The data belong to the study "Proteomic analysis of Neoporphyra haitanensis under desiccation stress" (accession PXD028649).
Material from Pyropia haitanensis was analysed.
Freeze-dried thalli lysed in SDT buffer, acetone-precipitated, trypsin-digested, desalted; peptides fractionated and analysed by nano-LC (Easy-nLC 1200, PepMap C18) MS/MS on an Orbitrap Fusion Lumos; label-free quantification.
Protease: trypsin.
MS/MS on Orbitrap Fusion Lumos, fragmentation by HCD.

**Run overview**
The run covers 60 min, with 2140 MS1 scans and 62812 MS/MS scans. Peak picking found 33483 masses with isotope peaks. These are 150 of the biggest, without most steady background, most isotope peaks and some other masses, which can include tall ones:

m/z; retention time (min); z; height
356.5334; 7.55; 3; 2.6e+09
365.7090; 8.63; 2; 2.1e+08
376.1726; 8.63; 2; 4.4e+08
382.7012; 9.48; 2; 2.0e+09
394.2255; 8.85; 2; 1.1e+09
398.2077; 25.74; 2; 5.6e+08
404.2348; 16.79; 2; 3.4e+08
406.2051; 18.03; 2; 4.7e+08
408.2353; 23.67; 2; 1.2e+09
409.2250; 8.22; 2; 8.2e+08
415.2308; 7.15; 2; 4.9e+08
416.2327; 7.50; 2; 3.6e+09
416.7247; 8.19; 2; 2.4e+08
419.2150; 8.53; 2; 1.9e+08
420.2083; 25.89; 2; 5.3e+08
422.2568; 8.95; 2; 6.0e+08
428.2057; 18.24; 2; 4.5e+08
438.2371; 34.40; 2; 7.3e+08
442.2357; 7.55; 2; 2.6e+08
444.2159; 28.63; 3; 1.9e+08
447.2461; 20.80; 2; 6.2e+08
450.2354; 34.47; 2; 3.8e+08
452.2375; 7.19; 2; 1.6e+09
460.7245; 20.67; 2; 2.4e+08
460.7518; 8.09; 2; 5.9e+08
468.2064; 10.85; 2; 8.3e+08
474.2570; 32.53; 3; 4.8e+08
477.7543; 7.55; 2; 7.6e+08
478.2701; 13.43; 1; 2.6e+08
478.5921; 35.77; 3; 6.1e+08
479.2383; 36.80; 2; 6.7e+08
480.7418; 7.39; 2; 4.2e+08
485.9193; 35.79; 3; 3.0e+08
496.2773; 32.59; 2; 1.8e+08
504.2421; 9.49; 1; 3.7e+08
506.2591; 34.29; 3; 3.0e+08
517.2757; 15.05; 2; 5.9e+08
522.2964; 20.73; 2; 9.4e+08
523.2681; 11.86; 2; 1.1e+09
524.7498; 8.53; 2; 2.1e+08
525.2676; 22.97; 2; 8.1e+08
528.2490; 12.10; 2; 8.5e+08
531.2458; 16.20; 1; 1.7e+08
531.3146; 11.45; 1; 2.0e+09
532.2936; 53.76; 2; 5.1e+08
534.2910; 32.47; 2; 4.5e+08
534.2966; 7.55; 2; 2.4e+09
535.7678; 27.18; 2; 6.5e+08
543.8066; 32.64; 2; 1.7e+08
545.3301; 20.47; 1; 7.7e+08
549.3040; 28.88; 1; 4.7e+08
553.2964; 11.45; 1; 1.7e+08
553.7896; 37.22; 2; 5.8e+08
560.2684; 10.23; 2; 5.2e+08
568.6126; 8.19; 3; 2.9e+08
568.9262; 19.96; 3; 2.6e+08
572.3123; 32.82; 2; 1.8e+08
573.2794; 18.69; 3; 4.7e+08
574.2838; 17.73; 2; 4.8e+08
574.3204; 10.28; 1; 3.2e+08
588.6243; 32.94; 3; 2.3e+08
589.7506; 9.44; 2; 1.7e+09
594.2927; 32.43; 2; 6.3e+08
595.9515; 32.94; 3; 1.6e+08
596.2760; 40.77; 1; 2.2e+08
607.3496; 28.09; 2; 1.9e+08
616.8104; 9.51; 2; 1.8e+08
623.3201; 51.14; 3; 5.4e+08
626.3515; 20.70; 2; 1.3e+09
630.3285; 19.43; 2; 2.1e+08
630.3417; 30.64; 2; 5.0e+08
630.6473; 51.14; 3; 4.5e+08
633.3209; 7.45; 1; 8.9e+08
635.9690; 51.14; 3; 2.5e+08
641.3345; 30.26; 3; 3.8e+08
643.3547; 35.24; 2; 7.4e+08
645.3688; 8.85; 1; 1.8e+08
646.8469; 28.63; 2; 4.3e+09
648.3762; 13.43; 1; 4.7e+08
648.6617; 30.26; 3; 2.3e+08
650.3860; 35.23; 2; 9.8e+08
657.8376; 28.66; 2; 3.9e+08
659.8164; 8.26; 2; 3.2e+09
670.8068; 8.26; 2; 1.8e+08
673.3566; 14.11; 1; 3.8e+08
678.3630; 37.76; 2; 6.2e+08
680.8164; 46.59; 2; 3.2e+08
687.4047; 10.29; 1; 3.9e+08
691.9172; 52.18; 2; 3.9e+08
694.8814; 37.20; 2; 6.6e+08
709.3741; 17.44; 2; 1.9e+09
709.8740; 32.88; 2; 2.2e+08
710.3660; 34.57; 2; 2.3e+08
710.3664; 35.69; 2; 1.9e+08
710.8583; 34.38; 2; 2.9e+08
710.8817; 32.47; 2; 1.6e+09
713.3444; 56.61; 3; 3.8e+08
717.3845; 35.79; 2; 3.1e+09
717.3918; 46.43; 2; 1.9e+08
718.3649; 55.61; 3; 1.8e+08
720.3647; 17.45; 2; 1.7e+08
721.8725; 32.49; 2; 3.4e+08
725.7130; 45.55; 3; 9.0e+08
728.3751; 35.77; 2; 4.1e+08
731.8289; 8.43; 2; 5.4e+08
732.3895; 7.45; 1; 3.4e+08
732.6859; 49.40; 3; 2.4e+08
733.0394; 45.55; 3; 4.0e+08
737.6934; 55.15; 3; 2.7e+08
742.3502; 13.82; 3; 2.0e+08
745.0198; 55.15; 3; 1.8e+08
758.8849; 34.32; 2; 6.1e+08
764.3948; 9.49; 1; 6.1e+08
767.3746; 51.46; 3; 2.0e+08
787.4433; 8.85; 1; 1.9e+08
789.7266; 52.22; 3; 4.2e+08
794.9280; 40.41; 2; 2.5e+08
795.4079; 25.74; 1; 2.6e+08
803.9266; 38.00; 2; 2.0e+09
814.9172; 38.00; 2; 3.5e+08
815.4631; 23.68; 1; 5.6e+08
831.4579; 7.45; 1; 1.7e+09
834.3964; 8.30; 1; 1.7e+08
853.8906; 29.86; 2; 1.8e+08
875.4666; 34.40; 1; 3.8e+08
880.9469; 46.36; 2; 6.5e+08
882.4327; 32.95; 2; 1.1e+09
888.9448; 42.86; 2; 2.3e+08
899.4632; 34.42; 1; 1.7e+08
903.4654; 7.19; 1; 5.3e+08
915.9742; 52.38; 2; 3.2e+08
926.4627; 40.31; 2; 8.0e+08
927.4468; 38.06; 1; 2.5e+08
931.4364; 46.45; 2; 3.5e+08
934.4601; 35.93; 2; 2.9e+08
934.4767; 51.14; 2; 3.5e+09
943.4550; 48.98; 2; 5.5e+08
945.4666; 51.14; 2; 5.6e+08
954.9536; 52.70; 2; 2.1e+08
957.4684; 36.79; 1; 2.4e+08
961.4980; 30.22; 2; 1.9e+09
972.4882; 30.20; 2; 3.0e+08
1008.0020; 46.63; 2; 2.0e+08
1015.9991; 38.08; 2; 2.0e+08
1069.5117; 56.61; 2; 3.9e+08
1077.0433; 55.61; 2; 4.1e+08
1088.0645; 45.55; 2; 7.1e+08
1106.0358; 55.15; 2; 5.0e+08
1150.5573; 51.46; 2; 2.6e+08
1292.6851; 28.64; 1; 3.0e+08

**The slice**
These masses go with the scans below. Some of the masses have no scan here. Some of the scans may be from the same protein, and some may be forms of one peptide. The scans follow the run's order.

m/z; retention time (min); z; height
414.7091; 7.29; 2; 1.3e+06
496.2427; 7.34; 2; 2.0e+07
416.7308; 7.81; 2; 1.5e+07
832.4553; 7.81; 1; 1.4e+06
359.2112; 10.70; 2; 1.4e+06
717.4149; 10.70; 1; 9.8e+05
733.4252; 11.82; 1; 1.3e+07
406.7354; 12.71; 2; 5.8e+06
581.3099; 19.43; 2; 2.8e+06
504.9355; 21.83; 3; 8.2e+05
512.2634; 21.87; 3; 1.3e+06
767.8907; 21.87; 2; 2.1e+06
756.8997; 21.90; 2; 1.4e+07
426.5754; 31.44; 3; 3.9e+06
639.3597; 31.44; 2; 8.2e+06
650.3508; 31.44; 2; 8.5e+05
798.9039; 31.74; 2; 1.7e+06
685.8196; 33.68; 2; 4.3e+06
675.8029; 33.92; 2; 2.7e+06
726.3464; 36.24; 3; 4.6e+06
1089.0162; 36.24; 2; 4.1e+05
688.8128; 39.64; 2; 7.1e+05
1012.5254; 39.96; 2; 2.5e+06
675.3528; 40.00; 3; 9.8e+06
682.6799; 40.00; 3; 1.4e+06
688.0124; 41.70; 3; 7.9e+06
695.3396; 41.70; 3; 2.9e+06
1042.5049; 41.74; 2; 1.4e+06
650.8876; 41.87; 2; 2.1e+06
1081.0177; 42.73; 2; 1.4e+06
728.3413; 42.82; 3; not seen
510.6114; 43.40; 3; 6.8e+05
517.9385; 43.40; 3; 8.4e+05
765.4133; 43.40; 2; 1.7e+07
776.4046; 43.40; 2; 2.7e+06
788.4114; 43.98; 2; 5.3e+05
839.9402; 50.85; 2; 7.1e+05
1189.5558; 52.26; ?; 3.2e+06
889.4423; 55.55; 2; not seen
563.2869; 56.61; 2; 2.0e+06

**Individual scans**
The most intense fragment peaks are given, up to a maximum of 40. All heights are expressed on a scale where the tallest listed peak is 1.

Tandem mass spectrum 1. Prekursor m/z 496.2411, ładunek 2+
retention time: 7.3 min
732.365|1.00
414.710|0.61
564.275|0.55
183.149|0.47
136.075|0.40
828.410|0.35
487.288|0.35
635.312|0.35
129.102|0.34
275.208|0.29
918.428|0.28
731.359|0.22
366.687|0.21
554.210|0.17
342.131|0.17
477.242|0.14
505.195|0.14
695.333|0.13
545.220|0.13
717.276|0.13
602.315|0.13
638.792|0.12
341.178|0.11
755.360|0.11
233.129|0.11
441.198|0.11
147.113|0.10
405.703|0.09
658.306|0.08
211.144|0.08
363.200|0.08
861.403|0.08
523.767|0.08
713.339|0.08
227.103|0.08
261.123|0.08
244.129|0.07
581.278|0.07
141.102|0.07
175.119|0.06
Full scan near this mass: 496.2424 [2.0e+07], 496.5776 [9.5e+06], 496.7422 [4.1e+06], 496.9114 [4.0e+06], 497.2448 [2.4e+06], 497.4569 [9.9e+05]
Fragment ions: [(414.710, "y(7)++"), (136.075, "imm(Y)"), (828.410, "y(7)"), (487.288, "y(4)"), (129.102, "y(1)-H2O"), (275.208, "y(2)"), (731.359, "y(6)"), (554.210, "PEDPD internal"), (342.131, "PED internal"), (505.195, "b(4)"), (717.276, "b(6)"), (602.315, "y(5)"), (233.129, "a(2)"), (147.113, "y(1)"), (405.703, "y(7)-H2O++"), (261.123, "b(2)")]
Peptide candidates:
#1 YPEDPDKK (secure)

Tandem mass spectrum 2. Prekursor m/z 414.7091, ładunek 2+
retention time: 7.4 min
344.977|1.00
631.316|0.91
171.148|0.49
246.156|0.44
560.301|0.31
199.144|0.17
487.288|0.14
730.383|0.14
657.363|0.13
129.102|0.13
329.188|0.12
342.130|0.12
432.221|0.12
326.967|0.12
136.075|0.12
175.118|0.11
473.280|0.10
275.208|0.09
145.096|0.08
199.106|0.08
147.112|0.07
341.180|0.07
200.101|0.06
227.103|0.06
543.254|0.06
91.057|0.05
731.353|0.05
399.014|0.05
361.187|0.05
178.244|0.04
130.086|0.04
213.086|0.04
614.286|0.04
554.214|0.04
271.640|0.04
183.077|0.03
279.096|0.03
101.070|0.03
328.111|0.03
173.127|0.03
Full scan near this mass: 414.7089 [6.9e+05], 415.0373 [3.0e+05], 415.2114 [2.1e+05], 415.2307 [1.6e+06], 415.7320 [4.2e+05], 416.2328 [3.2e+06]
Relative to scan 1, this peptide measures about 163.06 Da lighter. Recurring here: that scan's y(1), y(2), y(4) and y(6). Shifted by that mass: that scan's b(4) to 342.130 (b(3) here), b(6) to 554.214 (b(5) here).
Fragment ions: [(487.288, "y(4)"), (129.102, "y(1)-H2O"), (342.130, "b(3)"), (275.208, "y(2)"), (199.106, "a(2)"), (147.112, "y(1)"), (227.103, "b(2)"), (731.353, "y(6)"), (130.086, "y(1)-NH3"), (554.214, "b(5)")]
Peptide candidates:
#1 PEDPDKK (favoured)

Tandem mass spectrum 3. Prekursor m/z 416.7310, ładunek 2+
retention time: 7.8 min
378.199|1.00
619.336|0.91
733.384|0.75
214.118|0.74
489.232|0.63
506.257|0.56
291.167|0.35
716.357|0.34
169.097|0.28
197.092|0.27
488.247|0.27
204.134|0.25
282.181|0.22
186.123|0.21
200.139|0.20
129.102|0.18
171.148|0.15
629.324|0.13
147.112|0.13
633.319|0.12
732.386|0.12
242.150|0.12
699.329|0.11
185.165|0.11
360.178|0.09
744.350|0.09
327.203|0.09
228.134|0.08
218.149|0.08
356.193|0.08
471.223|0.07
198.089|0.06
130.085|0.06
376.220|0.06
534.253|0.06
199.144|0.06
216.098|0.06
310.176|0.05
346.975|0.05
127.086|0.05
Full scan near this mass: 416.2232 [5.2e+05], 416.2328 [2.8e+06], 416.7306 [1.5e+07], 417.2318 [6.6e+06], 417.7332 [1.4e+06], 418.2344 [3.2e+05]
Fragment ions: [(378.199, "y(4)"), (619.336, "y(6)"), (733.384, "y(7)"), (214.118, "b(2)"), (489.232, "y(5)-NH3"), (506.257, "y(5)"), (291.167, "y(3)"), (716.357, "y(7)-NH3"), (197.092, "b(2)-NH3"), (488.247, "y(5)-H2O"), (204.134, "y(2)"), (186.123, "a(2)"), (200.139, "NI-CO internal"), (129.102, "y(1)-H2O"), (629.324, "b(6)"), (147.112, "y(1)"), (242.150, "IQ internal"), (327.203, "b(3)"), (228.134, "NI internal"), (356.193, "NIQ internal"), (198.089, "QS-H2O internal"), (130.085, "y(1)-NH3"), (216.098, "QS internal"), (310.176, "y(6)++")]
Peptide candidates:
#1 VNIQSSGK (secure)

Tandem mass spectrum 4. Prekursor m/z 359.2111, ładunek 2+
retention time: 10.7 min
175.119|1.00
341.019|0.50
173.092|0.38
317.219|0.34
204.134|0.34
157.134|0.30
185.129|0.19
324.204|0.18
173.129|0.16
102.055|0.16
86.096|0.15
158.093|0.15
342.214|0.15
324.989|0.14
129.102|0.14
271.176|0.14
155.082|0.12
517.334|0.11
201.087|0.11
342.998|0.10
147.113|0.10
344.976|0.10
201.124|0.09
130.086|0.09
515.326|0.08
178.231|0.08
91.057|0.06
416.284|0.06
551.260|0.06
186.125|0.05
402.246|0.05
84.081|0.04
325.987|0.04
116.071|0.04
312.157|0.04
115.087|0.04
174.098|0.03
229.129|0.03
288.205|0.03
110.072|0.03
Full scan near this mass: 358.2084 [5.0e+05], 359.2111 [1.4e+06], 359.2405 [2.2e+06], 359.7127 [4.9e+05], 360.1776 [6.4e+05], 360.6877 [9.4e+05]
Fragment ions: [(173.092, "a(2)"), (317.219, "y(3)"), (204.134, "y(2)"), (102.055, "imm(E)"), (86.096, "imm(L/I)"), (129.102, "y(1)-H2O"), (517.334, "y(5)"), (201.087, "b(2)"), (147.113, "y(1)"), (130.086, "y(1)-NH3"), (416.284, "y(4)"), (186.125, "y(2)-H2O"), (84.081, "imm(K-NH3)"), (174.098, "a(2) isotope")]
Peptide candidates:
#1 AETVLGK (secure)

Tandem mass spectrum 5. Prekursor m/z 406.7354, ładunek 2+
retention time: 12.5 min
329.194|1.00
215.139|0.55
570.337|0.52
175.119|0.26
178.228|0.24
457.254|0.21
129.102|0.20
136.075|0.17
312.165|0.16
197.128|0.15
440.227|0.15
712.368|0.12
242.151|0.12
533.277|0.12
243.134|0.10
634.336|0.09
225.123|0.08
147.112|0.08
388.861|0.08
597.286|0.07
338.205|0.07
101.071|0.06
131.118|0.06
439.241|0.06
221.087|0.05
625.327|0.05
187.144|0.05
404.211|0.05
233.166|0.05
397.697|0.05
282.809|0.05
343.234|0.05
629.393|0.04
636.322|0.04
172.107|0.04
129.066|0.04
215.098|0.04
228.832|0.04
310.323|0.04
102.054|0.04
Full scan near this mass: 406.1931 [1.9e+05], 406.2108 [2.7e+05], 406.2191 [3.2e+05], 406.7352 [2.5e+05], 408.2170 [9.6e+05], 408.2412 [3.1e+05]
Fragment ions: [(329.194, "y(3)"), (215.139, "a(2)"), (570.337, "y(5)"), (175.119, "y(1)"), (457.254, "y(4)"), (312.165, "y(3)-NH3"), (440.227, "y(4)-NH3"), (242.151, "LQ internal"), (243.134, "b(2)"), (225.123, "b(2)-H2O"), (338.205, "b(3)-H2O"), (101.071, "imm(Q)"), (439.241, "y(4)-H2O"), (102.054, "a(1)")]
Peptide candidates:
#1 EILQPGR (favoured)

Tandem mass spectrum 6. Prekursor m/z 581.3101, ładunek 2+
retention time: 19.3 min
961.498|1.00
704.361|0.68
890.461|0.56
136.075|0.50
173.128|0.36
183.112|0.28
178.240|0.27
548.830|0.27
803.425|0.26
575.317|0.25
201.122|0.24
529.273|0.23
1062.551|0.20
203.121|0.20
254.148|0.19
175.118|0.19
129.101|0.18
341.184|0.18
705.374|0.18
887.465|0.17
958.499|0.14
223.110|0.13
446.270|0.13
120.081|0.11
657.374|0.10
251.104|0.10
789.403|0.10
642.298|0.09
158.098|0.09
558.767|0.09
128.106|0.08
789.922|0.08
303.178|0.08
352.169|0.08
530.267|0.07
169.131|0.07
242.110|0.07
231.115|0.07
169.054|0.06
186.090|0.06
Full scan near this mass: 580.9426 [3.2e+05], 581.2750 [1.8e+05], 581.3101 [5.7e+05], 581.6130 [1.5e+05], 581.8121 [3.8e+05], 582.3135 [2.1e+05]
Fragment ions: [(961.498, "y(9)"), (704.361, "y(6)"), (890.461, "y(8)"), (173.128, "a(2)"), (183.112, "b(2)-H2O"), (803.425, "y(7)"), (575.317, "y(5)"), (201.122, "b(2)"), (1062.551, "y(10)"), (254.148, "b(3)-H2O"), (175.118, "y(1)"), (341.184, "b(4)-H2O"), (446.270, "y(4)")]
Peptide candidates:
#1 VTASVEESLAR (secure)

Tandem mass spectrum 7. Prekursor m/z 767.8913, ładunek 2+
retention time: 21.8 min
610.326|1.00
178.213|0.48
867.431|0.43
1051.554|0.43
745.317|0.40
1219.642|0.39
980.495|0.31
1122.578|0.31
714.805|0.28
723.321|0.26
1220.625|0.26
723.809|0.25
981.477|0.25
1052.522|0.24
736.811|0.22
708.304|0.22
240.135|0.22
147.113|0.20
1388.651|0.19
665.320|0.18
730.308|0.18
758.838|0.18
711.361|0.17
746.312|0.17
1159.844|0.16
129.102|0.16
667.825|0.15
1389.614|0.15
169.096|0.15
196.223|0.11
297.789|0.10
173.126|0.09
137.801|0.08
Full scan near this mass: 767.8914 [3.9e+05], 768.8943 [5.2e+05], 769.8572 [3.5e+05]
Fragment ions: [(610.326, "y(12)++"), (867.431, "y(8)"), (1051.554, "y(10)"), (1219.642, "y(12)"), (980.495, "y(9)"), (1122.578, "y(11)"), (240.135, "PAA internal"), (147.113, "y(1)"), (1388.651, "b(14)"), (665.320, "y(6)"), (711.361, "y(14)++"), (129.102, "y(1)-H2O"), (667.825, "y(13)++"), (169.096, "PA internal"), (173.126, "a(2)")]
Peptide candidates:
#1 ISDPAAITTPQEAAK with a sodium ion in place of a proton (+21.982 Da); the site is not settled (probable)

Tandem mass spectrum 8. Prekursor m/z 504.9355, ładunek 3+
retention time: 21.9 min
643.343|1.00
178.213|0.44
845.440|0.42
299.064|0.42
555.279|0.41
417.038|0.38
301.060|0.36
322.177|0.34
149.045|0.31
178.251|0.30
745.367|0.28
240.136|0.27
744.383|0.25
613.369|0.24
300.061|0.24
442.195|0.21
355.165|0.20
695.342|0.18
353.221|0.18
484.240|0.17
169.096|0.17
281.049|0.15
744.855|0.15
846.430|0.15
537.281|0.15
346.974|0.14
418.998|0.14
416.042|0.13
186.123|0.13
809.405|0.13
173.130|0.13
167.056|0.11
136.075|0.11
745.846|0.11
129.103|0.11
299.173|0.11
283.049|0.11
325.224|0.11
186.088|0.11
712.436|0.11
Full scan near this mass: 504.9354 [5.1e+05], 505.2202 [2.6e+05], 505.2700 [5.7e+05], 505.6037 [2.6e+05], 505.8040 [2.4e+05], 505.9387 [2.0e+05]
Fragment ions: [(643.343, "y(6)"), (845.440, "y(8)"), (555.279, "b(6)"), (322.177, "y(6)++"), (240.136, "PAA internal"), (744.383, "y(7)"), (355.165, "PQE internal"), (353.221, "PAAI internal"), (484.240, "b(5)"), (173.130, "a(2)"), (129.103, "y(1)-H2O")]
Peptide candidates:
#1 ISDPAAITTPQEAAK (probable)

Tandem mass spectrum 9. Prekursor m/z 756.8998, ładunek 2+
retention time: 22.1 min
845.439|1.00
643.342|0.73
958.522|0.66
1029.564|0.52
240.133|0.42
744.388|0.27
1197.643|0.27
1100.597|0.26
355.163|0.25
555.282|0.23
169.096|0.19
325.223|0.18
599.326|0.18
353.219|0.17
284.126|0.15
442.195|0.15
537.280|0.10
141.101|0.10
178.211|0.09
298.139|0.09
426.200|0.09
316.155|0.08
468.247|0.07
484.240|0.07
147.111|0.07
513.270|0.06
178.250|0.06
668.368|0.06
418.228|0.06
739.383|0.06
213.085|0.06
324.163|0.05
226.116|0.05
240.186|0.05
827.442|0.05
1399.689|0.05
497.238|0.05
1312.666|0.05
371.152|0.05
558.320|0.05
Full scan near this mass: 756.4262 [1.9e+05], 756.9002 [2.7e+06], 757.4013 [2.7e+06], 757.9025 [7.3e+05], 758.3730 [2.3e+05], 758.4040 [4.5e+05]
The same neutral mass as scan 8, at another charge and at about the same time. Shared peaks include that scan's b(5), b(6), y(6), y(7) and y(8).
Fragment ions: [(845.439, "y(8)"), (643.342, "y(6)"), (958.522, "y(9)"), (1029.564, "y(10)"), (240.133, "PAA internal"), (744.388, "y(7)"), (1197.643, "y(12)"), (1100.597, "y(11)"), (355.163, "PQE internal"), (555.282, "b(6)"), (169.096, "PA internal"), (599.326, "y(12)++"), (353.219, "PAAI internal"), (284.126, "DPA internal"), (141.101, "PA-CO internal"), (298.139, "b(3)-H2O"), (426.200, "PQEA internal"), (316.155, "b(3)"), (484.240, "b(5)"), (147.111, "y(1)"), (668.368, "b(7)"), (418.228, "y(4)"), (213.085, "DP internal"), (827.442, "y(8)-H2O"), (1399.689, "y(14)"), (497.238, "PQEAA internal"), (1312.666, "y(13)")]
Peptide candidates:
#1 ISDPAAITTPQEAAK (secure)

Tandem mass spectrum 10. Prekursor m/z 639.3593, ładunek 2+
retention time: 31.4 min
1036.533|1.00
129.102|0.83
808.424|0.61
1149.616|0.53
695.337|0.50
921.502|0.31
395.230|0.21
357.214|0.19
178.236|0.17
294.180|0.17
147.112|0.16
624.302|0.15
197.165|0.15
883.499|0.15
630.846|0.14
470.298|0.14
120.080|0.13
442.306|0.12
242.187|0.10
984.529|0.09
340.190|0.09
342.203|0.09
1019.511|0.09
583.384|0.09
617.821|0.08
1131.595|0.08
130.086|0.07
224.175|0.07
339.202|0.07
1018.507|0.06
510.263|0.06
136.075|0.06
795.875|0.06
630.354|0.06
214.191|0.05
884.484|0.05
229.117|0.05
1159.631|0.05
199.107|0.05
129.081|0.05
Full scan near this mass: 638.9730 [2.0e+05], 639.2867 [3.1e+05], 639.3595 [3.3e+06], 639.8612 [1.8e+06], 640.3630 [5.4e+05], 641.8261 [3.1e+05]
Fragment ions: [(1036.533, "y(9)"), (129.102, "y(1)-H2O"), (808.424, "y(7)"), (1149.616, "y(10)"), (695.337, "y(6)"), (921.502, "y(8)"), (395.230, "y(3)"), (357.214, "b(3)"), (294.180, "y(2)"), (147.112, "y(1)"), (624.302, "y(5)"), (883.499, "b(8)"), (630.846, "p-NH3++"), (470.298, "b(4)"), (120.080, "imm(F)"), (442.306, "a(4)"), (242.187, "b(2)"), (984.529, "b(9)"), (340.190, "b(3)-NH3"), (342.203, "LDI internal"), (1019.511, "y(9)-NH3"), (583.384, "b(5)"), (1131.595, "b(10)"), (130.086, "y(1)-NH3"), (224.175, "b(2)-H2O"), (339.202, "b(3)-H2O"), (1018.507, "y(9)-H2O"), (510.263, "y(4)"), (630.354, "p-H2O++"), (214.191, "a(2)"), (229.117, "LD internal")]
Peptide candidates:
#1 KLDIIANDTFK (secure)

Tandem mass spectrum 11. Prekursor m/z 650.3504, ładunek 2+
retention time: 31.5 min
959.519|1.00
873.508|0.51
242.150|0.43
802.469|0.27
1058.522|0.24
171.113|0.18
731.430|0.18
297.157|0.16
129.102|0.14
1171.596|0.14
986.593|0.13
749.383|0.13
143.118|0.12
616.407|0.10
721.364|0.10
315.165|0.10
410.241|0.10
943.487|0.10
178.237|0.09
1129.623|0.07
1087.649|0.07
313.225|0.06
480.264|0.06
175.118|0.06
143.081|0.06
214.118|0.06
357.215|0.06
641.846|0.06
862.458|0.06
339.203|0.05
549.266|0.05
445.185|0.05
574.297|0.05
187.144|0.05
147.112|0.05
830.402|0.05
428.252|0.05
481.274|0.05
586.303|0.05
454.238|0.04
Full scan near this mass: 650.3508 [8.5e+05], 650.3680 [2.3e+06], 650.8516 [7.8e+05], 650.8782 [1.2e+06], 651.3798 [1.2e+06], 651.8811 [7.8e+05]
Fragment ions: [(1058.522, "y(9)"), (129.102, "y(1)-H2O"), (1171.596, "y(10)"), (943.487, "y(8)"), (357.215, "b(3)"), (641.846, "p-NH3++"), (339.203, "b(3)-H2O"), (147.112, "y(1)"), (830.402, "y(7)"), (586.303, "y(10)++")]
Peptide candidates:
#1 KLDIIANDTFK and a sodium ion in place of a proton (+21.982 Da), position not fixed by the fragments (uncertain)

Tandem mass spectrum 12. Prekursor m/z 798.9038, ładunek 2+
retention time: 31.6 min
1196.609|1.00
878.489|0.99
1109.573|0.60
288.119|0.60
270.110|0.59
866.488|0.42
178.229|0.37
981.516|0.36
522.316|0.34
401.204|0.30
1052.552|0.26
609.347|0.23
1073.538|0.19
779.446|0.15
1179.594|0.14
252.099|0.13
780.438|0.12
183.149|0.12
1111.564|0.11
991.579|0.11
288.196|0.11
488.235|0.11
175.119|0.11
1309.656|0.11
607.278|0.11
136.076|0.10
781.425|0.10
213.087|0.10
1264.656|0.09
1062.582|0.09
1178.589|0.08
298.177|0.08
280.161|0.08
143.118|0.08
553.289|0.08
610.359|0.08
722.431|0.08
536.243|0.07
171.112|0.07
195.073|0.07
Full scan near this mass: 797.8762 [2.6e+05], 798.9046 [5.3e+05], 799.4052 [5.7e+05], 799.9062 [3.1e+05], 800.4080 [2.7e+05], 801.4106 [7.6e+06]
Fragment ions: [(1196.609, "y(12)"), (1109.573, "y(11)"), (288.119, "b(3)"), (270.110, "b(3)-H2O"), (866.488, "y(8)"), (981.516, "y(9)"), (522.316, "y(4)"), (401.204, "b(4)"), (1052.552, "y(10)"), (609.347, "y(5)"), (779.446, "y(7)"), (488.235, "b(5)"), (175.119, "y(1)"), (213.087, "b(2)-H2O"), (1178.589, "y(12)-H2O"), (298.177, "LSP internal"), (143.118, "GL-CO internal"), (722.431, "y(6)"), (171.112, "GL internal")]
Peptide candidates:
#1 [+42.0106]-TSGLSGADSGLSPHLR (secure)

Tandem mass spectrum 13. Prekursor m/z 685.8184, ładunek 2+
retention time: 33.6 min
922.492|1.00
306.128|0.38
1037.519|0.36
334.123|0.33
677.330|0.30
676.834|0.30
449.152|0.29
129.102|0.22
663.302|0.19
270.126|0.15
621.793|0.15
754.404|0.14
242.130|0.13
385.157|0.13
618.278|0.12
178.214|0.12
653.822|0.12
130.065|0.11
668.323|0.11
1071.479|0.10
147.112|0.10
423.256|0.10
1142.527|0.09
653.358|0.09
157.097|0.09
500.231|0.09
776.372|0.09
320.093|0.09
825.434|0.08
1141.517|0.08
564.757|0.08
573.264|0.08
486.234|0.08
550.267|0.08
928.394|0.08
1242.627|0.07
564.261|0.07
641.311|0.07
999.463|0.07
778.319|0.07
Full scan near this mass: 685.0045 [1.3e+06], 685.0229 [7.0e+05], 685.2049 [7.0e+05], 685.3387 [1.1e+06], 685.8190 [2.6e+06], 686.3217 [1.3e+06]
Fragment ions: [(922.492, "y(8)"), (306.128, "a(2)"), (1037.519, "y(9)"), (334.123, "b(2)"), (449.152, "b(3)"), (129.102, "y(1)-H2O"), (663.302, "PATTEY internal"), (270.126, "b(2)-CH4SO"), (754.404, "y(6)"), (653.822, "p-CH4SO++"), (147.112, "y(1)"), (423.256, "y(3)"), (653.358, "y(5)"), (825.434, "y(7)")]
Peptide candidates:
#1 M[+15.9949]WDPATTEYIK (secure)

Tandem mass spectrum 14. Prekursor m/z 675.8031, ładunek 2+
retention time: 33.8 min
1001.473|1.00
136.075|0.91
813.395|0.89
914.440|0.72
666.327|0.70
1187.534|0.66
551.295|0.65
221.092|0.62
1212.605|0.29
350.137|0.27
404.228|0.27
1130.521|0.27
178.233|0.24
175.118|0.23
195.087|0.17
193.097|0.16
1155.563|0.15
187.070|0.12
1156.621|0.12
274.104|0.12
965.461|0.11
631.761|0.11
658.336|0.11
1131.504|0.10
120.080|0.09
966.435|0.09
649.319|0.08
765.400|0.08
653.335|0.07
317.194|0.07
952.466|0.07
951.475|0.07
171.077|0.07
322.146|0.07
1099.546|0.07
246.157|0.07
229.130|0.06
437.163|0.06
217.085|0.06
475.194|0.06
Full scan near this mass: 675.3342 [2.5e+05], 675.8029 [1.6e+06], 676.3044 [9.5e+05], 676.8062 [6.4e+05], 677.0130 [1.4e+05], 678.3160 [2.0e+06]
Fragment ions: [(1001.473, "y(9)"), (136.075, "imm(Y)"), (813.395, "y(7)"), (914.440, "y(8)"), (666.327, "y(6)"), (1187.534, "y(11)"), (551.295, "y(5)"), (221.092, "b(2)"), (350.137, "b(3)"), (404.228, "y(4)"), (1130.521, "y(10)"), (175.118, "y(1)"), (193.097, "a(2)"), (187.070, "GE internal"), (274.104, "GES internal"), (120.080, "imm(F)"), (317.194, "y(3)"), (322.146, "a(3)"), (246.157, "y(2)"), (229.130, "y(2)-NH3"), (437.163, "b(4)"), (217.085, "ES internal")]
Peptide candidates:
#1 YGESTFDFSAAR (secure)

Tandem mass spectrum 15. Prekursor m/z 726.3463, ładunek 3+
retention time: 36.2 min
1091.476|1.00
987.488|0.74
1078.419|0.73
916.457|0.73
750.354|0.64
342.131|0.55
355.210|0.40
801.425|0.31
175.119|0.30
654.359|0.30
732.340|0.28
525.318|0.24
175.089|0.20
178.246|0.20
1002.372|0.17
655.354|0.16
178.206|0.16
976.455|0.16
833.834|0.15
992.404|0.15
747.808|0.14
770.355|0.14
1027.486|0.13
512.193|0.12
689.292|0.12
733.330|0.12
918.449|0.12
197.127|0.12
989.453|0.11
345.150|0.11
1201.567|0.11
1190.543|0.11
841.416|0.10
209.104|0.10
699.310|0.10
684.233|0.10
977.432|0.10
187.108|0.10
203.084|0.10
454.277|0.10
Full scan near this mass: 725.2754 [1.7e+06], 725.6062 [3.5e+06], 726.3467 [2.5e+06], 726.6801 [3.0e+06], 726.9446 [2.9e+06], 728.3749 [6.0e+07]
Fragment ions: [(1091.476, "b(10)"), (987.488, "y(9)"), (916.457, "y(8)"), (750.354, "b(7)"), (342.131, "PED internal"), (355.210, "y(3)"), (801.425, "y(7)"), (654.359, "y(6)"), (732.340, "b(7)-H2O"), (525.318, "y(5)"), (976.455, "b(9)"), (197.127, "b(2)"), (1201.567, "y(11)"), (1190.543, "b(11)"), (209.104, "HA internal"), (454.277, "y(4)")]
Peptide candidates:
#1 VPVYM[+15.9949]GSPEDVADFEAVHAK (secure)

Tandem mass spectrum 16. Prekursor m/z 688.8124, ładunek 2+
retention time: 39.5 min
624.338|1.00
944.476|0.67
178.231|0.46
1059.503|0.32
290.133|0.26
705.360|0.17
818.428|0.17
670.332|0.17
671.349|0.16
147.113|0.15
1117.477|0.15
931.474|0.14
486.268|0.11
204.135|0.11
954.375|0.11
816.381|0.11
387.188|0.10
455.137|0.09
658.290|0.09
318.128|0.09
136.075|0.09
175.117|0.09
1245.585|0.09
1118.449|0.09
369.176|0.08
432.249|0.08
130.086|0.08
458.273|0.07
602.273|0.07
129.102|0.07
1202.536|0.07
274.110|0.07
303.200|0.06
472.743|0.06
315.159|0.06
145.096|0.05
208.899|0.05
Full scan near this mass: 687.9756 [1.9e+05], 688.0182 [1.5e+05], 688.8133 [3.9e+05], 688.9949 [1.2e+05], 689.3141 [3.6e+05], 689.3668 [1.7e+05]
Fragment ions: [(944.476, "y(8)"), (1059.503, "y(9)"), (290.133, "a(2)"), (147.113, "y(1)"), (954.375, "b(8)"), (318.128, "b(2)"), (136.075, "imm(Y)"), (1245.585, "y(10)"), (130.086, "y(1)-NH3"), (129.102, "y(1)-H2O"), (472.743, "y(8)++")]
Peptide candidates:
#1 MWDPATTEYIK with a sodium ion in place of a proton (+21.982 Da) (unlocalised) (probable)

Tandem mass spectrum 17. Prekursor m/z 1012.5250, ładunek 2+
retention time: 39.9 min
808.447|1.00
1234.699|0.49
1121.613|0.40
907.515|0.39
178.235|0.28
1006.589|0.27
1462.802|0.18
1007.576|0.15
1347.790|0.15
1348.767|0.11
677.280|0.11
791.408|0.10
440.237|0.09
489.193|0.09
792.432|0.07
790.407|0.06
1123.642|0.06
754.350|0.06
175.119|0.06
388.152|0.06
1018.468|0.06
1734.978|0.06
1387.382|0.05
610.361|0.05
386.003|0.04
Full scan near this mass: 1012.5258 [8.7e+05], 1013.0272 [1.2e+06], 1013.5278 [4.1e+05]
Fragment ions: [(808.447, "y(7)"), (1234.699, "y(11)"), (1121.613, "y(10)"), (907.515, "y(8)"), (1006.589, "y(9)"), (1462.802, "y(13)"), (1347.790, "y(12)"), (677.280, "b(7)"), (791.408, "y(7)-NH3"), (440.237, "y(3)"), (175.119, "y(1)"), (388.152, "GSQD internal"), (1018.468, "b(10)")]
Peptide candidates:
#1 STTGSQDILDVVPTGIHQR (secure)

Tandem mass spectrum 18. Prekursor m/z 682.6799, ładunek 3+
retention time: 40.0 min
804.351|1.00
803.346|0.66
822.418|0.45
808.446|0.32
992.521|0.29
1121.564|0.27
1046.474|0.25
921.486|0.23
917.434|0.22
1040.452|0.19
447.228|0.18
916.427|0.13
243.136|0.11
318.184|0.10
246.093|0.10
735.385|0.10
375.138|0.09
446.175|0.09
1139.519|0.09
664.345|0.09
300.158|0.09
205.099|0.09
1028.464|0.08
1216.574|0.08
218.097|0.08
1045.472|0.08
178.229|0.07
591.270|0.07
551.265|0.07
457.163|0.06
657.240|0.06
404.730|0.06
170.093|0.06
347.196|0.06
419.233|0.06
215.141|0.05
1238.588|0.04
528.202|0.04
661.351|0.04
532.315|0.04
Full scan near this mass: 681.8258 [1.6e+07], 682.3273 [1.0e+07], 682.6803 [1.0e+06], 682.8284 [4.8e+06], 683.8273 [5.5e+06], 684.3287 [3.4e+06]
Fragment ions: no ion series assigned
Peptide candidates: none found

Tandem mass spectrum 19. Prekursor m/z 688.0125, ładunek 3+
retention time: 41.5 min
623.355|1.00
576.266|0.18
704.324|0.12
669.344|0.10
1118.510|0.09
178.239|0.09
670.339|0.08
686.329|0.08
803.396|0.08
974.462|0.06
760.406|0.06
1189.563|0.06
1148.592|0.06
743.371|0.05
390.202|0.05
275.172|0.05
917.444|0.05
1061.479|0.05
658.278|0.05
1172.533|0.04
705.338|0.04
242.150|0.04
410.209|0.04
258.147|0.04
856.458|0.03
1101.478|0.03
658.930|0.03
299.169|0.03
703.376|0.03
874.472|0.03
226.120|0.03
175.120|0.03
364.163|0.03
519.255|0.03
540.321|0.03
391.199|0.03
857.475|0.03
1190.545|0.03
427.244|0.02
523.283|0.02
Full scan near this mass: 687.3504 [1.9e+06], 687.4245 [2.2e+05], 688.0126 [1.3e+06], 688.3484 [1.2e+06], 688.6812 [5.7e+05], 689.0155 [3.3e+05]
Fragment ions: [(576.266, "y(5)"), (704.324, "y(6)"), (1118.510, "y(11)"), (686.329, "y(6)-H2O"), (803.396, "y(7)"), (974.462, "y(9)"), (760.406, "b(8)"), (1189.563, "y(12)"), (743.371, "b(8)-NH3"), (390.202, "y(3)"), (275.172, "y(2)"), (917.444, "y(8)"), (1061.479, "y(10)"), (1172.533, "y(12)-NH3"), (242.150, "b(3)"), (410.209, "b(5)-NH3"), (258.147, "y(2)-NH3"), (856.458, "b(9)-NH3"), (1101.478, "y(11)-NH3"), (703.376, "b(7)"), (519.255, "y(4)"), (540.321, "b(6)"), (391.199, "NLY internal"), (523.283, "b(6)-NH3")]
Peptide candidates:
#1 AGIANLYGLAGSGNVQGEDQK (secure)

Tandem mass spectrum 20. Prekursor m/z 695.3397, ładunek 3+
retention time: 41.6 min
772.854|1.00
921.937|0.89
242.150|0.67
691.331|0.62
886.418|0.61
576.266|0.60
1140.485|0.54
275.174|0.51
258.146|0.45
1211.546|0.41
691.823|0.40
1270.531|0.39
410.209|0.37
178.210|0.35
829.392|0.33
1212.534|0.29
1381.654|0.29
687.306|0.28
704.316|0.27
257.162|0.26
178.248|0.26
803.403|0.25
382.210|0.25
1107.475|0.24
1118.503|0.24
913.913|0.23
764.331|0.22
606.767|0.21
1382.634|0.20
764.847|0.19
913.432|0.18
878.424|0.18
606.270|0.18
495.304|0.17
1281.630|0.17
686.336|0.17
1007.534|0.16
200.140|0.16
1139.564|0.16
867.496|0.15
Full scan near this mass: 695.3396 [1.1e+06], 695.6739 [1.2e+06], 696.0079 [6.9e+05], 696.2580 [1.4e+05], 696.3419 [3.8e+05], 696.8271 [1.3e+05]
Fragment ions: no ion series assigned
Peptide candidates: no confident match

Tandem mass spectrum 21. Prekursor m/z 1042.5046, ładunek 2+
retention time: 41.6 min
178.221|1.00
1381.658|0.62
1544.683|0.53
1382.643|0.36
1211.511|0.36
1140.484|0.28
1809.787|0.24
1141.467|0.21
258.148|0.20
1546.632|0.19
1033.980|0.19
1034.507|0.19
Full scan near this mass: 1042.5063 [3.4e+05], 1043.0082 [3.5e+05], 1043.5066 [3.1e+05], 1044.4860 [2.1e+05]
Fragment ions: [(1381.658, "y(14)"), (1544.683, "y(15)"), (1211.511, "y(12)"), (1140.484, "y(11)"), (258.148, "y(2)-NH3"), (1033.980, "p-NH3++")]
Peptide candidates:
#1 AGIANLYGLAGSGNVQGEDQK with a sodium ion in place of a proton (+21.982 Da) (unlocalised) (uncertain)

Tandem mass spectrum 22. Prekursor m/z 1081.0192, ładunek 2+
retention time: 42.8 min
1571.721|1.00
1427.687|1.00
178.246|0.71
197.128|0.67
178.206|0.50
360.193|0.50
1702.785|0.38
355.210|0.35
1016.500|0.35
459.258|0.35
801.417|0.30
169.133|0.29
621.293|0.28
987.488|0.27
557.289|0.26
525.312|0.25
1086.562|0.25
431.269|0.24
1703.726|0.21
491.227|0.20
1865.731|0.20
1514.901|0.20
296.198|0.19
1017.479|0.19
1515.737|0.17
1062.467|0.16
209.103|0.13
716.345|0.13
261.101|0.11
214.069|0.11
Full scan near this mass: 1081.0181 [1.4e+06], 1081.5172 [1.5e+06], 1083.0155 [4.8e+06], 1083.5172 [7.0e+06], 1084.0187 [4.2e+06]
Compared with scan 15, the neutral mass is about 15.99 Da lighter. The peaks in common include scan 15's b(2), y(3), y(5), y(7) and y(9).
Fragment ions: [(1571.721, "y(15)"), (1427.687, "y(13)"), (197.128, "b(2)"), (360.193, "PVY internal"), (1702.785, "y(16)"), (355.210, "y(3)"), (459.258, "b(4)"), (801.417, "y(7)"), (169.133, "a(2)"), (987.488, "y(9)"), (525.312, "y(5)"), (1086.562, "y(10)"), (296.198, "b(3)"), (209.103, "HA internal"), (716.345, "b(7)-H2O")]
Peptide candidates:
#1 VPVYMGSPEDVADFEAVHAK (secure)

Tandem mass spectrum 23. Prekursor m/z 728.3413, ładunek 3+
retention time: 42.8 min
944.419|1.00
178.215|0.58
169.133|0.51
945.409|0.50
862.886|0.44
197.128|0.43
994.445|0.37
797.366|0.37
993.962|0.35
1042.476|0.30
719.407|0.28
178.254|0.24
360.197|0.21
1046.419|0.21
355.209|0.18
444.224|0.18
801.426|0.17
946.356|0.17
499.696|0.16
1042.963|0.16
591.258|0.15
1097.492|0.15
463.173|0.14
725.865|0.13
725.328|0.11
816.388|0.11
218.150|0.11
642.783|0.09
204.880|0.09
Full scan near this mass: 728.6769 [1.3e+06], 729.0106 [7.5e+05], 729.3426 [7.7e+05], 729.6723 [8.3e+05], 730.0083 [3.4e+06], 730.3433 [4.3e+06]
Fragment ions: [(944.419, "y(17)++"), (169.133, "a(2)"), (862.886, "y(16)++"), (197.128, "b(2)"), (797.366, "y(15)++"), (993.962, "y(18)++"), (1042.476, "y(19)++"), (355.209, "y(3)"), (801.426, "y(7)"), (725.328, "y(13)++"), (218.150, "y(2)")]
Peptide candidates:
#1 VPVYMGSPEDVADFEAVHAK with a sodium ion in place of a proton (+21.982 Da); the site is not settled (uncertain)

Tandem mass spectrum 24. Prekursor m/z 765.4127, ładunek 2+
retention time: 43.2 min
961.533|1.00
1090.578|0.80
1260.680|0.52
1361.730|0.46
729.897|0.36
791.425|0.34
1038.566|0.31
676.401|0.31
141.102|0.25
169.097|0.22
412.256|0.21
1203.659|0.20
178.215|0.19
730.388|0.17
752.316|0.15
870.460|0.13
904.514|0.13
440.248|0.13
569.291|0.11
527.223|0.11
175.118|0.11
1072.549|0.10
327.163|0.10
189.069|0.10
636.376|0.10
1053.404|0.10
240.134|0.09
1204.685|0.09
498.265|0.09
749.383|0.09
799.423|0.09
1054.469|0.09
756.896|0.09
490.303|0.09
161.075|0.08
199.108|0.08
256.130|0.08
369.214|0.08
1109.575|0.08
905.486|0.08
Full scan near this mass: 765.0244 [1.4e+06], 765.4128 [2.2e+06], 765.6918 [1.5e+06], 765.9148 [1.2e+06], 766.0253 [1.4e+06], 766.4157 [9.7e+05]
Fragment ions: [(961.533, "y(9)"), (1090.578, "y(10)"), (1260.680, "y(12)"), (1361.730, "y(13)"), (729.897, "y(14)++"), (791.425, "y(7)"), (676.401, "y(6)"), (141.102, "a(2)"), (169.097, "b(2)"), (412.256, "a(5)"), (1203.659, "y(11)"), (904.514, "y(8)"), (440.248, "b(5)"), (569.291, "b(6)"), (175.118, "y(1)"), (1072.549, "y(10)-H2O"), (327.163, "b(4)"), (756.896, "p-NH3++"), (490.303, "y(4)"), (199.108, "PT internal"), (256.130, "PTG internal"), (369.214, "PTGL internal")]
Peptide candidates:
#1 APTGLEGLDSVTLTR (secure)

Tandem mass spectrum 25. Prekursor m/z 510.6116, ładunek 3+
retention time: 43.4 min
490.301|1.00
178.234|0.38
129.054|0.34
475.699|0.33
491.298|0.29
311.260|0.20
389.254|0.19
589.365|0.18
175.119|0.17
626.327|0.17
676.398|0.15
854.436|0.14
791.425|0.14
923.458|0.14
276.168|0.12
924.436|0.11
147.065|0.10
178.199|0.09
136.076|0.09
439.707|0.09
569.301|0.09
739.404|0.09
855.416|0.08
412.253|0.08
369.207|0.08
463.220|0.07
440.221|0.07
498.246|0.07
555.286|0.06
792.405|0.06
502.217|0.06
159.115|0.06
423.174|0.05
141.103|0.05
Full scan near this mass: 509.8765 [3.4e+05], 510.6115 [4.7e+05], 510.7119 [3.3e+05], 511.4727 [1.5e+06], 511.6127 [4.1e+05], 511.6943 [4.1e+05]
The same neutral mass as scan 24, in a different charge state and at about the same time. Recurring here: scan 24's b(6), y(1), y(4), y(6) and y(7).
Fragment ions: [(490.301, "y(4)"), (389.254, "y(3)"), (589.365, "y(5)"), (175.119, "y(1)"), (626.327, "b(7)"), (676.398, "y(6)"), (854.436, "b(9)"), (791.425, "y(7)"), (923.458, "b(10)-H2O"), (276.168, "y(2)"), (569.301, "b(6)"), (739.404, "b(8)"), (141.103, "a(2)")]
Peptide candidates:
#1 APTGLEGLDSVTLTR (secure)

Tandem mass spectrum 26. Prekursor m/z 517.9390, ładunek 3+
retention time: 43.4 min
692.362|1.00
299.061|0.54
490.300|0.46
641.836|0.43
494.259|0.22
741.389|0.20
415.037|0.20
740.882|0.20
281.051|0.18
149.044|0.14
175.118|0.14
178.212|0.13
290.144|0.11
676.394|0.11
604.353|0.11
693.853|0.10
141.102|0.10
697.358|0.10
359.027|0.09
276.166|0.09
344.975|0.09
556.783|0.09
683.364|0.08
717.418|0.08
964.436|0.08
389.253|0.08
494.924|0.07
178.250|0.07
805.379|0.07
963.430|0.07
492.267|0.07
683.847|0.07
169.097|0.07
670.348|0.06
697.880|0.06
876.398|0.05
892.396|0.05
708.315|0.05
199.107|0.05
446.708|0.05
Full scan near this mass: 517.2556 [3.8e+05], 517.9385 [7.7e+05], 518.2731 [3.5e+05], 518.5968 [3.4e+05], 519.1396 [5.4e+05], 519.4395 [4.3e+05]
Against scan 25, this peptide measures about 21.98 Da heavier. Recurring here: that scan's y(1), y(2), y(3), y(4) and y(6).
Fragment ions: [(692.362, "y(13)++"), (490.300, "y(4)"), (641.836, "y(12)++"), (494.259, "y(14)+++"), (741.389, "y(14)++ isotope"), (740.882, "y(14)++"), (175.118, "y(1)"), (676.394, "y(6)"), (141.102, "a(2)"), (276.166, "y(2)"), (556.783, "y(10)++"), (683.364, "y(13)-H2O++"), (964.436, "b(10) isotope"), (389.253, "y(3)"), (963.430, "b(10)"), (492.267, "y(9)++"), (683.847, "y(13)-NH3++"), (169.097, "b(2)"), (876.398, "b(9)"), (199.107, "PT internal")]
Peptide candidates:
#1 APTGLEGLDSVTLTR with a sodium ion in place of a proton (+21.982 Da); the site is not settled (probable)

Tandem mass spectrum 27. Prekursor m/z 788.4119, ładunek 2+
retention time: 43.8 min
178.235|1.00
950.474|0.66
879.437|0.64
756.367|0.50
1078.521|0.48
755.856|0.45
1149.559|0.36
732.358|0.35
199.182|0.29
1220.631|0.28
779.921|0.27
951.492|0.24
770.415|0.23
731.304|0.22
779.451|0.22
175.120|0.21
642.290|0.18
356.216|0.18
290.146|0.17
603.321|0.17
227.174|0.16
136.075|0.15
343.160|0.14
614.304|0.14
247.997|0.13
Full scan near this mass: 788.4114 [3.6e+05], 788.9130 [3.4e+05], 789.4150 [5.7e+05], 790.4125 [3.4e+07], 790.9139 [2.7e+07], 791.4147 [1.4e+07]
Fragment ions: [(950.474, "y(10)"), (879.437, "y(9)"), (1078.521, "y(11)"), (1149.559, "y(12)"), (732.358, "y(8)"), (199.182, "a(2)"), (175.120, "y(1)"), (356.216, "b(3)"), (603.321, "y(7)"), (227.174, "b(2)")]
Peptide candidates:
#1 LLEAAQAFETAAGGAR (secure)

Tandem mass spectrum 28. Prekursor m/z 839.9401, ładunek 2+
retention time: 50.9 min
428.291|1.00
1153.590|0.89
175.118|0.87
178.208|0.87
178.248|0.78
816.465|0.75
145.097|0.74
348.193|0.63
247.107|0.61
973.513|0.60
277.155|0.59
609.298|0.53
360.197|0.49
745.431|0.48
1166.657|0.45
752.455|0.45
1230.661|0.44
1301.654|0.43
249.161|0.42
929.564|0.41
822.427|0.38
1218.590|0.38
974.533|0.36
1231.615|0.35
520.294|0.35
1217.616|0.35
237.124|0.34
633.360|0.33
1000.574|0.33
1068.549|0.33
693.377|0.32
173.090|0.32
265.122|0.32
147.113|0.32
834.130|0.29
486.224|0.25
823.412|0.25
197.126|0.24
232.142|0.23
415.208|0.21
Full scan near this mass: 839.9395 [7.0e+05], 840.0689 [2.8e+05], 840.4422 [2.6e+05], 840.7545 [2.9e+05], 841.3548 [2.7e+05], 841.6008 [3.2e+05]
Fragment ions: [(428.291, "y(4)"), (816.465, "y(8)"), (247.107, "b(2)-H2O"), (360.197, "b(3)-H2O"), (745.431, "y(7)"), (1230.661, "y(12)"), (1301.654, "y(13)"), (929.564, "y(9)"), (237.124, "a(2)"), (1000.574, "y(10)"), (265.122, "b(2)"), (147.113, "y(1)")]
Peptide candidates:
#1 YTLADDALAGM[+15.9949]LPALK (secure)

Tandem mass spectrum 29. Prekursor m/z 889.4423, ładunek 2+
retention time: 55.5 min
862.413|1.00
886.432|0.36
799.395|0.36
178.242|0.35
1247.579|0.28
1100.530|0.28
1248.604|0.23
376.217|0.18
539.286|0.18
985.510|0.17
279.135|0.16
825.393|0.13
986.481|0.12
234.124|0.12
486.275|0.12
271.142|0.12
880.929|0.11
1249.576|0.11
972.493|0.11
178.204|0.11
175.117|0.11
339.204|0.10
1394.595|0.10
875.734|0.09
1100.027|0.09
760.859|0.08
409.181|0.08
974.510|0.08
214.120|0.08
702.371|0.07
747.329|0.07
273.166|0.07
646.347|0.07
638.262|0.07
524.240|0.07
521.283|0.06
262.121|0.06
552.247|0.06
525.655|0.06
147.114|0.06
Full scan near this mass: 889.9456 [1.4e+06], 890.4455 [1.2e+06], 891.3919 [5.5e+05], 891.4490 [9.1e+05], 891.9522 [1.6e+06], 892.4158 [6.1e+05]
Fragment ions: [(886.432, "y(8)"), (799.395, "y(7)"), (1247.579, "y(11)"), (1100.530, "y(10)"), (376.217, "y(4)"), (539.286, "y(5)"), (985.510, "y(9)"), (271.142, "GVN internal"), (880.929, "p-NH3++"), (552.247, "PYYGA internal"), (147.114, "y(1)")]
Peptide candidates:
#1 LGVNFFDVSPYYGATK (secure)

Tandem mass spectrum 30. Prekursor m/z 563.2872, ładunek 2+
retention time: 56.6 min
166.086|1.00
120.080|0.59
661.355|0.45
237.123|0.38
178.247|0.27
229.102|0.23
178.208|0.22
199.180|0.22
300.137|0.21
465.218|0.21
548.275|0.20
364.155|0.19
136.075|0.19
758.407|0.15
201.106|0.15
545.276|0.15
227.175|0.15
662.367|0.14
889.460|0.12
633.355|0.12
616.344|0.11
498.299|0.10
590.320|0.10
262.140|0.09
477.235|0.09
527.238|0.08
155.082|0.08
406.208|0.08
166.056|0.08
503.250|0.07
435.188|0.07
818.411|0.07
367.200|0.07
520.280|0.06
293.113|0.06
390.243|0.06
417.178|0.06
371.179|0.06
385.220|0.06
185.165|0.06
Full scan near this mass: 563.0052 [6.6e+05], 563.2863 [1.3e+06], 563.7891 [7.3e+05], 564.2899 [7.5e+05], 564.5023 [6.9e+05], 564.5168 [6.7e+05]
Fragment ions: [(166.086, "y(1)"), (120.080, "imm(F)"), (661.355, "b(6)"), (237.123, "y(2)"), (229.102, "PM internal"), (199.180, "a(2)"), (300.137, "APM internal"), (465.218, "y(4)"), (136.075, "imm(Y)"), (758.407, "b(7)"), (201.106, "PM-CO internal"), (227.175, "b(2)"), (590.320, "b(5)"), (477.235, "LYEA internal"), (435.188, "YEAA internal"), (293.113, "YE internal"), (390.243, "b(3)")]
Peptide candidates:
#1 LLYEAAPMAF (secure)

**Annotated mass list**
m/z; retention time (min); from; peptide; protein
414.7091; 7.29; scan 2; PEDPDKK (uncertain); fructose-bisphosphatase (A0A0A1ED22), if the peptide is right
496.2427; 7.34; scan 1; YPEDPDKK; fructose-bisphosphatase (A0A0A1ED22)
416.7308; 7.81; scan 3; VNIQSSGK; fructose-bisphosphatase (A0A0A1ED22)
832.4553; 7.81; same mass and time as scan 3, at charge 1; VNIQSSGK; fructose-bisphosphatase (A0A0A1ED22)
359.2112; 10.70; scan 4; AETVLGK; Uncharacterized protein (A0ACC3CFV5)
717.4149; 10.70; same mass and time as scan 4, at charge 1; AETVLGK; Uncharacterized protein (A0ACC3CFV5)
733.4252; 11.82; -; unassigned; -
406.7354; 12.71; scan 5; EILQPGR (uncertain); fructose-bisphosphatase (A0A0A1ED22), if the peptide is right
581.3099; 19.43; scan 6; VTASVEESLAR; Uncharacterized protein (A0ACC3CFV5)
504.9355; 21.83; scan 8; ISDPAAITTPQEAAK; fructose-bisphosphatase (A0A0A1ED22)
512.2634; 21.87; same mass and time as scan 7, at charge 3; ISDPAAITTPQEAAK plus a sodium ion in place of a proton (+21.982 Da), site not determined; fructose-bisphosphatase (A0A0A1ED22)
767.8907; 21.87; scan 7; ISDPAAITTPQEAAK with a sodium ion in place of a proton (+21.982 Da) (unlocalised); fructose-bisphosphatase (A0A0A1ED22)
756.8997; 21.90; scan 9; ISDPAAITTPQEAAK; fructose-bisphosphatase (A0A0A1ED22)
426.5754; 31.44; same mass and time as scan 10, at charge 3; KLDIIANDTFK; fructose-bisphosphatase (A0A0A1ED22)
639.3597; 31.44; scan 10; KLDIIANDTFK; fructose-bisphosphatase (A0A0A1ED22)
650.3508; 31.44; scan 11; KLDIIANDTFK with a sodium ion in place of a proton (+21.982 Da); the site is not settled (only a guess); fructose-bisphosphatase (A0A0A1ED22), if the peptide is right
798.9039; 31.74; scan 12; [+42.0106]-TSGLSGADSGLSPHLR; Uncharacterized protein (A0ACC3CFV5)
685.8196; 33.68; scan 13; M[+15.9949]WDPATTEYIK; fructose-bisphosphatase (A0A0A1ED22)
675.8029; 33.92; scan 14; YGESTFDFSAAR; Uncharacterized protein (A0ACC3CFV5)
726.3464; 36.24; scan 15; VPVYM[+15.9949]GSPEDVADFEAVHAK; fructose-bisphosphatase (A0A0A1ED22)
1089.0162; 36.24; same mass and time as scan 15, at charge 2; VPVYM[+15.9949]GSPEDVADFEAVHAK; fructose-bisphosphatase (A0A0A1ED22)
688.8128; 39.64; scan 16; MWDPATTEYIK plus a sodium ion in place of a proton (+21.982 Da), site not determined; fructose-bisphosphatase (A0A0A1ED22)
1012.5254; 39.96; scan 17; STTGSQDILDVVPTGIHQR; fructose-bisphosphatase (A0A0A1ED22)
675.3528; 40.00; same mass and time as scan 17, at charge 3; STTGSQDILDVVPTGIHQR; fructose-bisphosphatase (A0A0A1ED22)
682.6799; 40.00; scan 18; unassigned; -
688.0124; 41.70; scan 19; AGIANLYGLAGSGNVQGEDQK; fructose-bisphosphatase (A0A0A1ED22)
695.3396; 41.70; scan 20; unassigned; -
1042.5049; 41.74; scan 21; AGIANLYGLAGSGNVQGEDQK plus a sodium ion in place of a proton (+21.982 Da), site not determined (only a guess); fructose-bisphosphatase (A0A0A1ED22), if the peptide is right
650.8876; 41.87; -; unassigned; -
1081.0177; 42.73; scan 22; VPVYMGSPEDVADFEAVHAK; fructose-bisphosphatase (A0A0A1ED22)
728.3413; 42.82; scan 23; VPVYMGSPEDVADFEAVHAK + a sodium ion in place of a proton (+21.982 Da) (site open) (only a guess); fructose-bisphosphatase (A0A0A1ED22), if the peptide is right
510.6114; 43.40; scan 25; APTGLEGLDSVTLTR; fructose-bisphosphatase (A0A0A1ED22)
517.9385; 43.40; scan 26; APTGLEGLDSVTLTR, carrying a sodium ion in place of a proton (+21.982 Da) at an undetermined site; fructose-bisphosphatase (A0A0A1ED22)
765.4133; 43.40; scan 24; APTGLEGLDSVTLTR; fructose-bisphosphatase (A0A0A1ED22)
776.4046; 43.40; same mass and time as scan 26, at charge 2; APTGLEGLDSVTLTR with a sodium ion in place of a proton (+21.982 Da) (unlocalised); fructose-bisphosphatase (A0A0A1ED22)
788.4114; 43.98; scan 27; LLEAAQAFETAAGGAR; Uncharacterized protein (A0ACC3CIK8)
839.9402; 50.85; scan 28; YTLADDALAGM[+15.9949]LPALK; Uncharacterized protein (A0ACC3CFV5)
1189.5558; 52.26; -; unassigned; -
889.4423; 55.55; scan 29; LGVNFFDVSPYYGATK; Uncharacterized protein (A0ACC3CFV5)
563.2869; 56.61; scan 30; LLYEAAPMAF; fructose-bisphosphatase (A0A0A1ED22)

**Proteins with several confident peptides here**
- Scans 1, 3, 7, 8, 9, 10, 13, 15, 16, 17, 19, 22, 24, 25, 26 and 30: 10 peptides of fructose-bisphosphatase (A0A0A1ED22, Pyropia haitanensis). These scans cover residues 21-35, 72-111, 163-177, 245-255, 259-266, 305-314 and 323-361 of its 366 residues. Scans 2, 5, 11, 21 and 23 may belong here too.
- Scans 4, 6, 12, 14, 28 and 29: 6 peptides of Uncharacterized protein (I4F81_011536, A0ACC3CFV5, Pyropia yezoensis). These scans cover residues 2-17, 59-81, 100-122 and 195-210 of its 328 residues.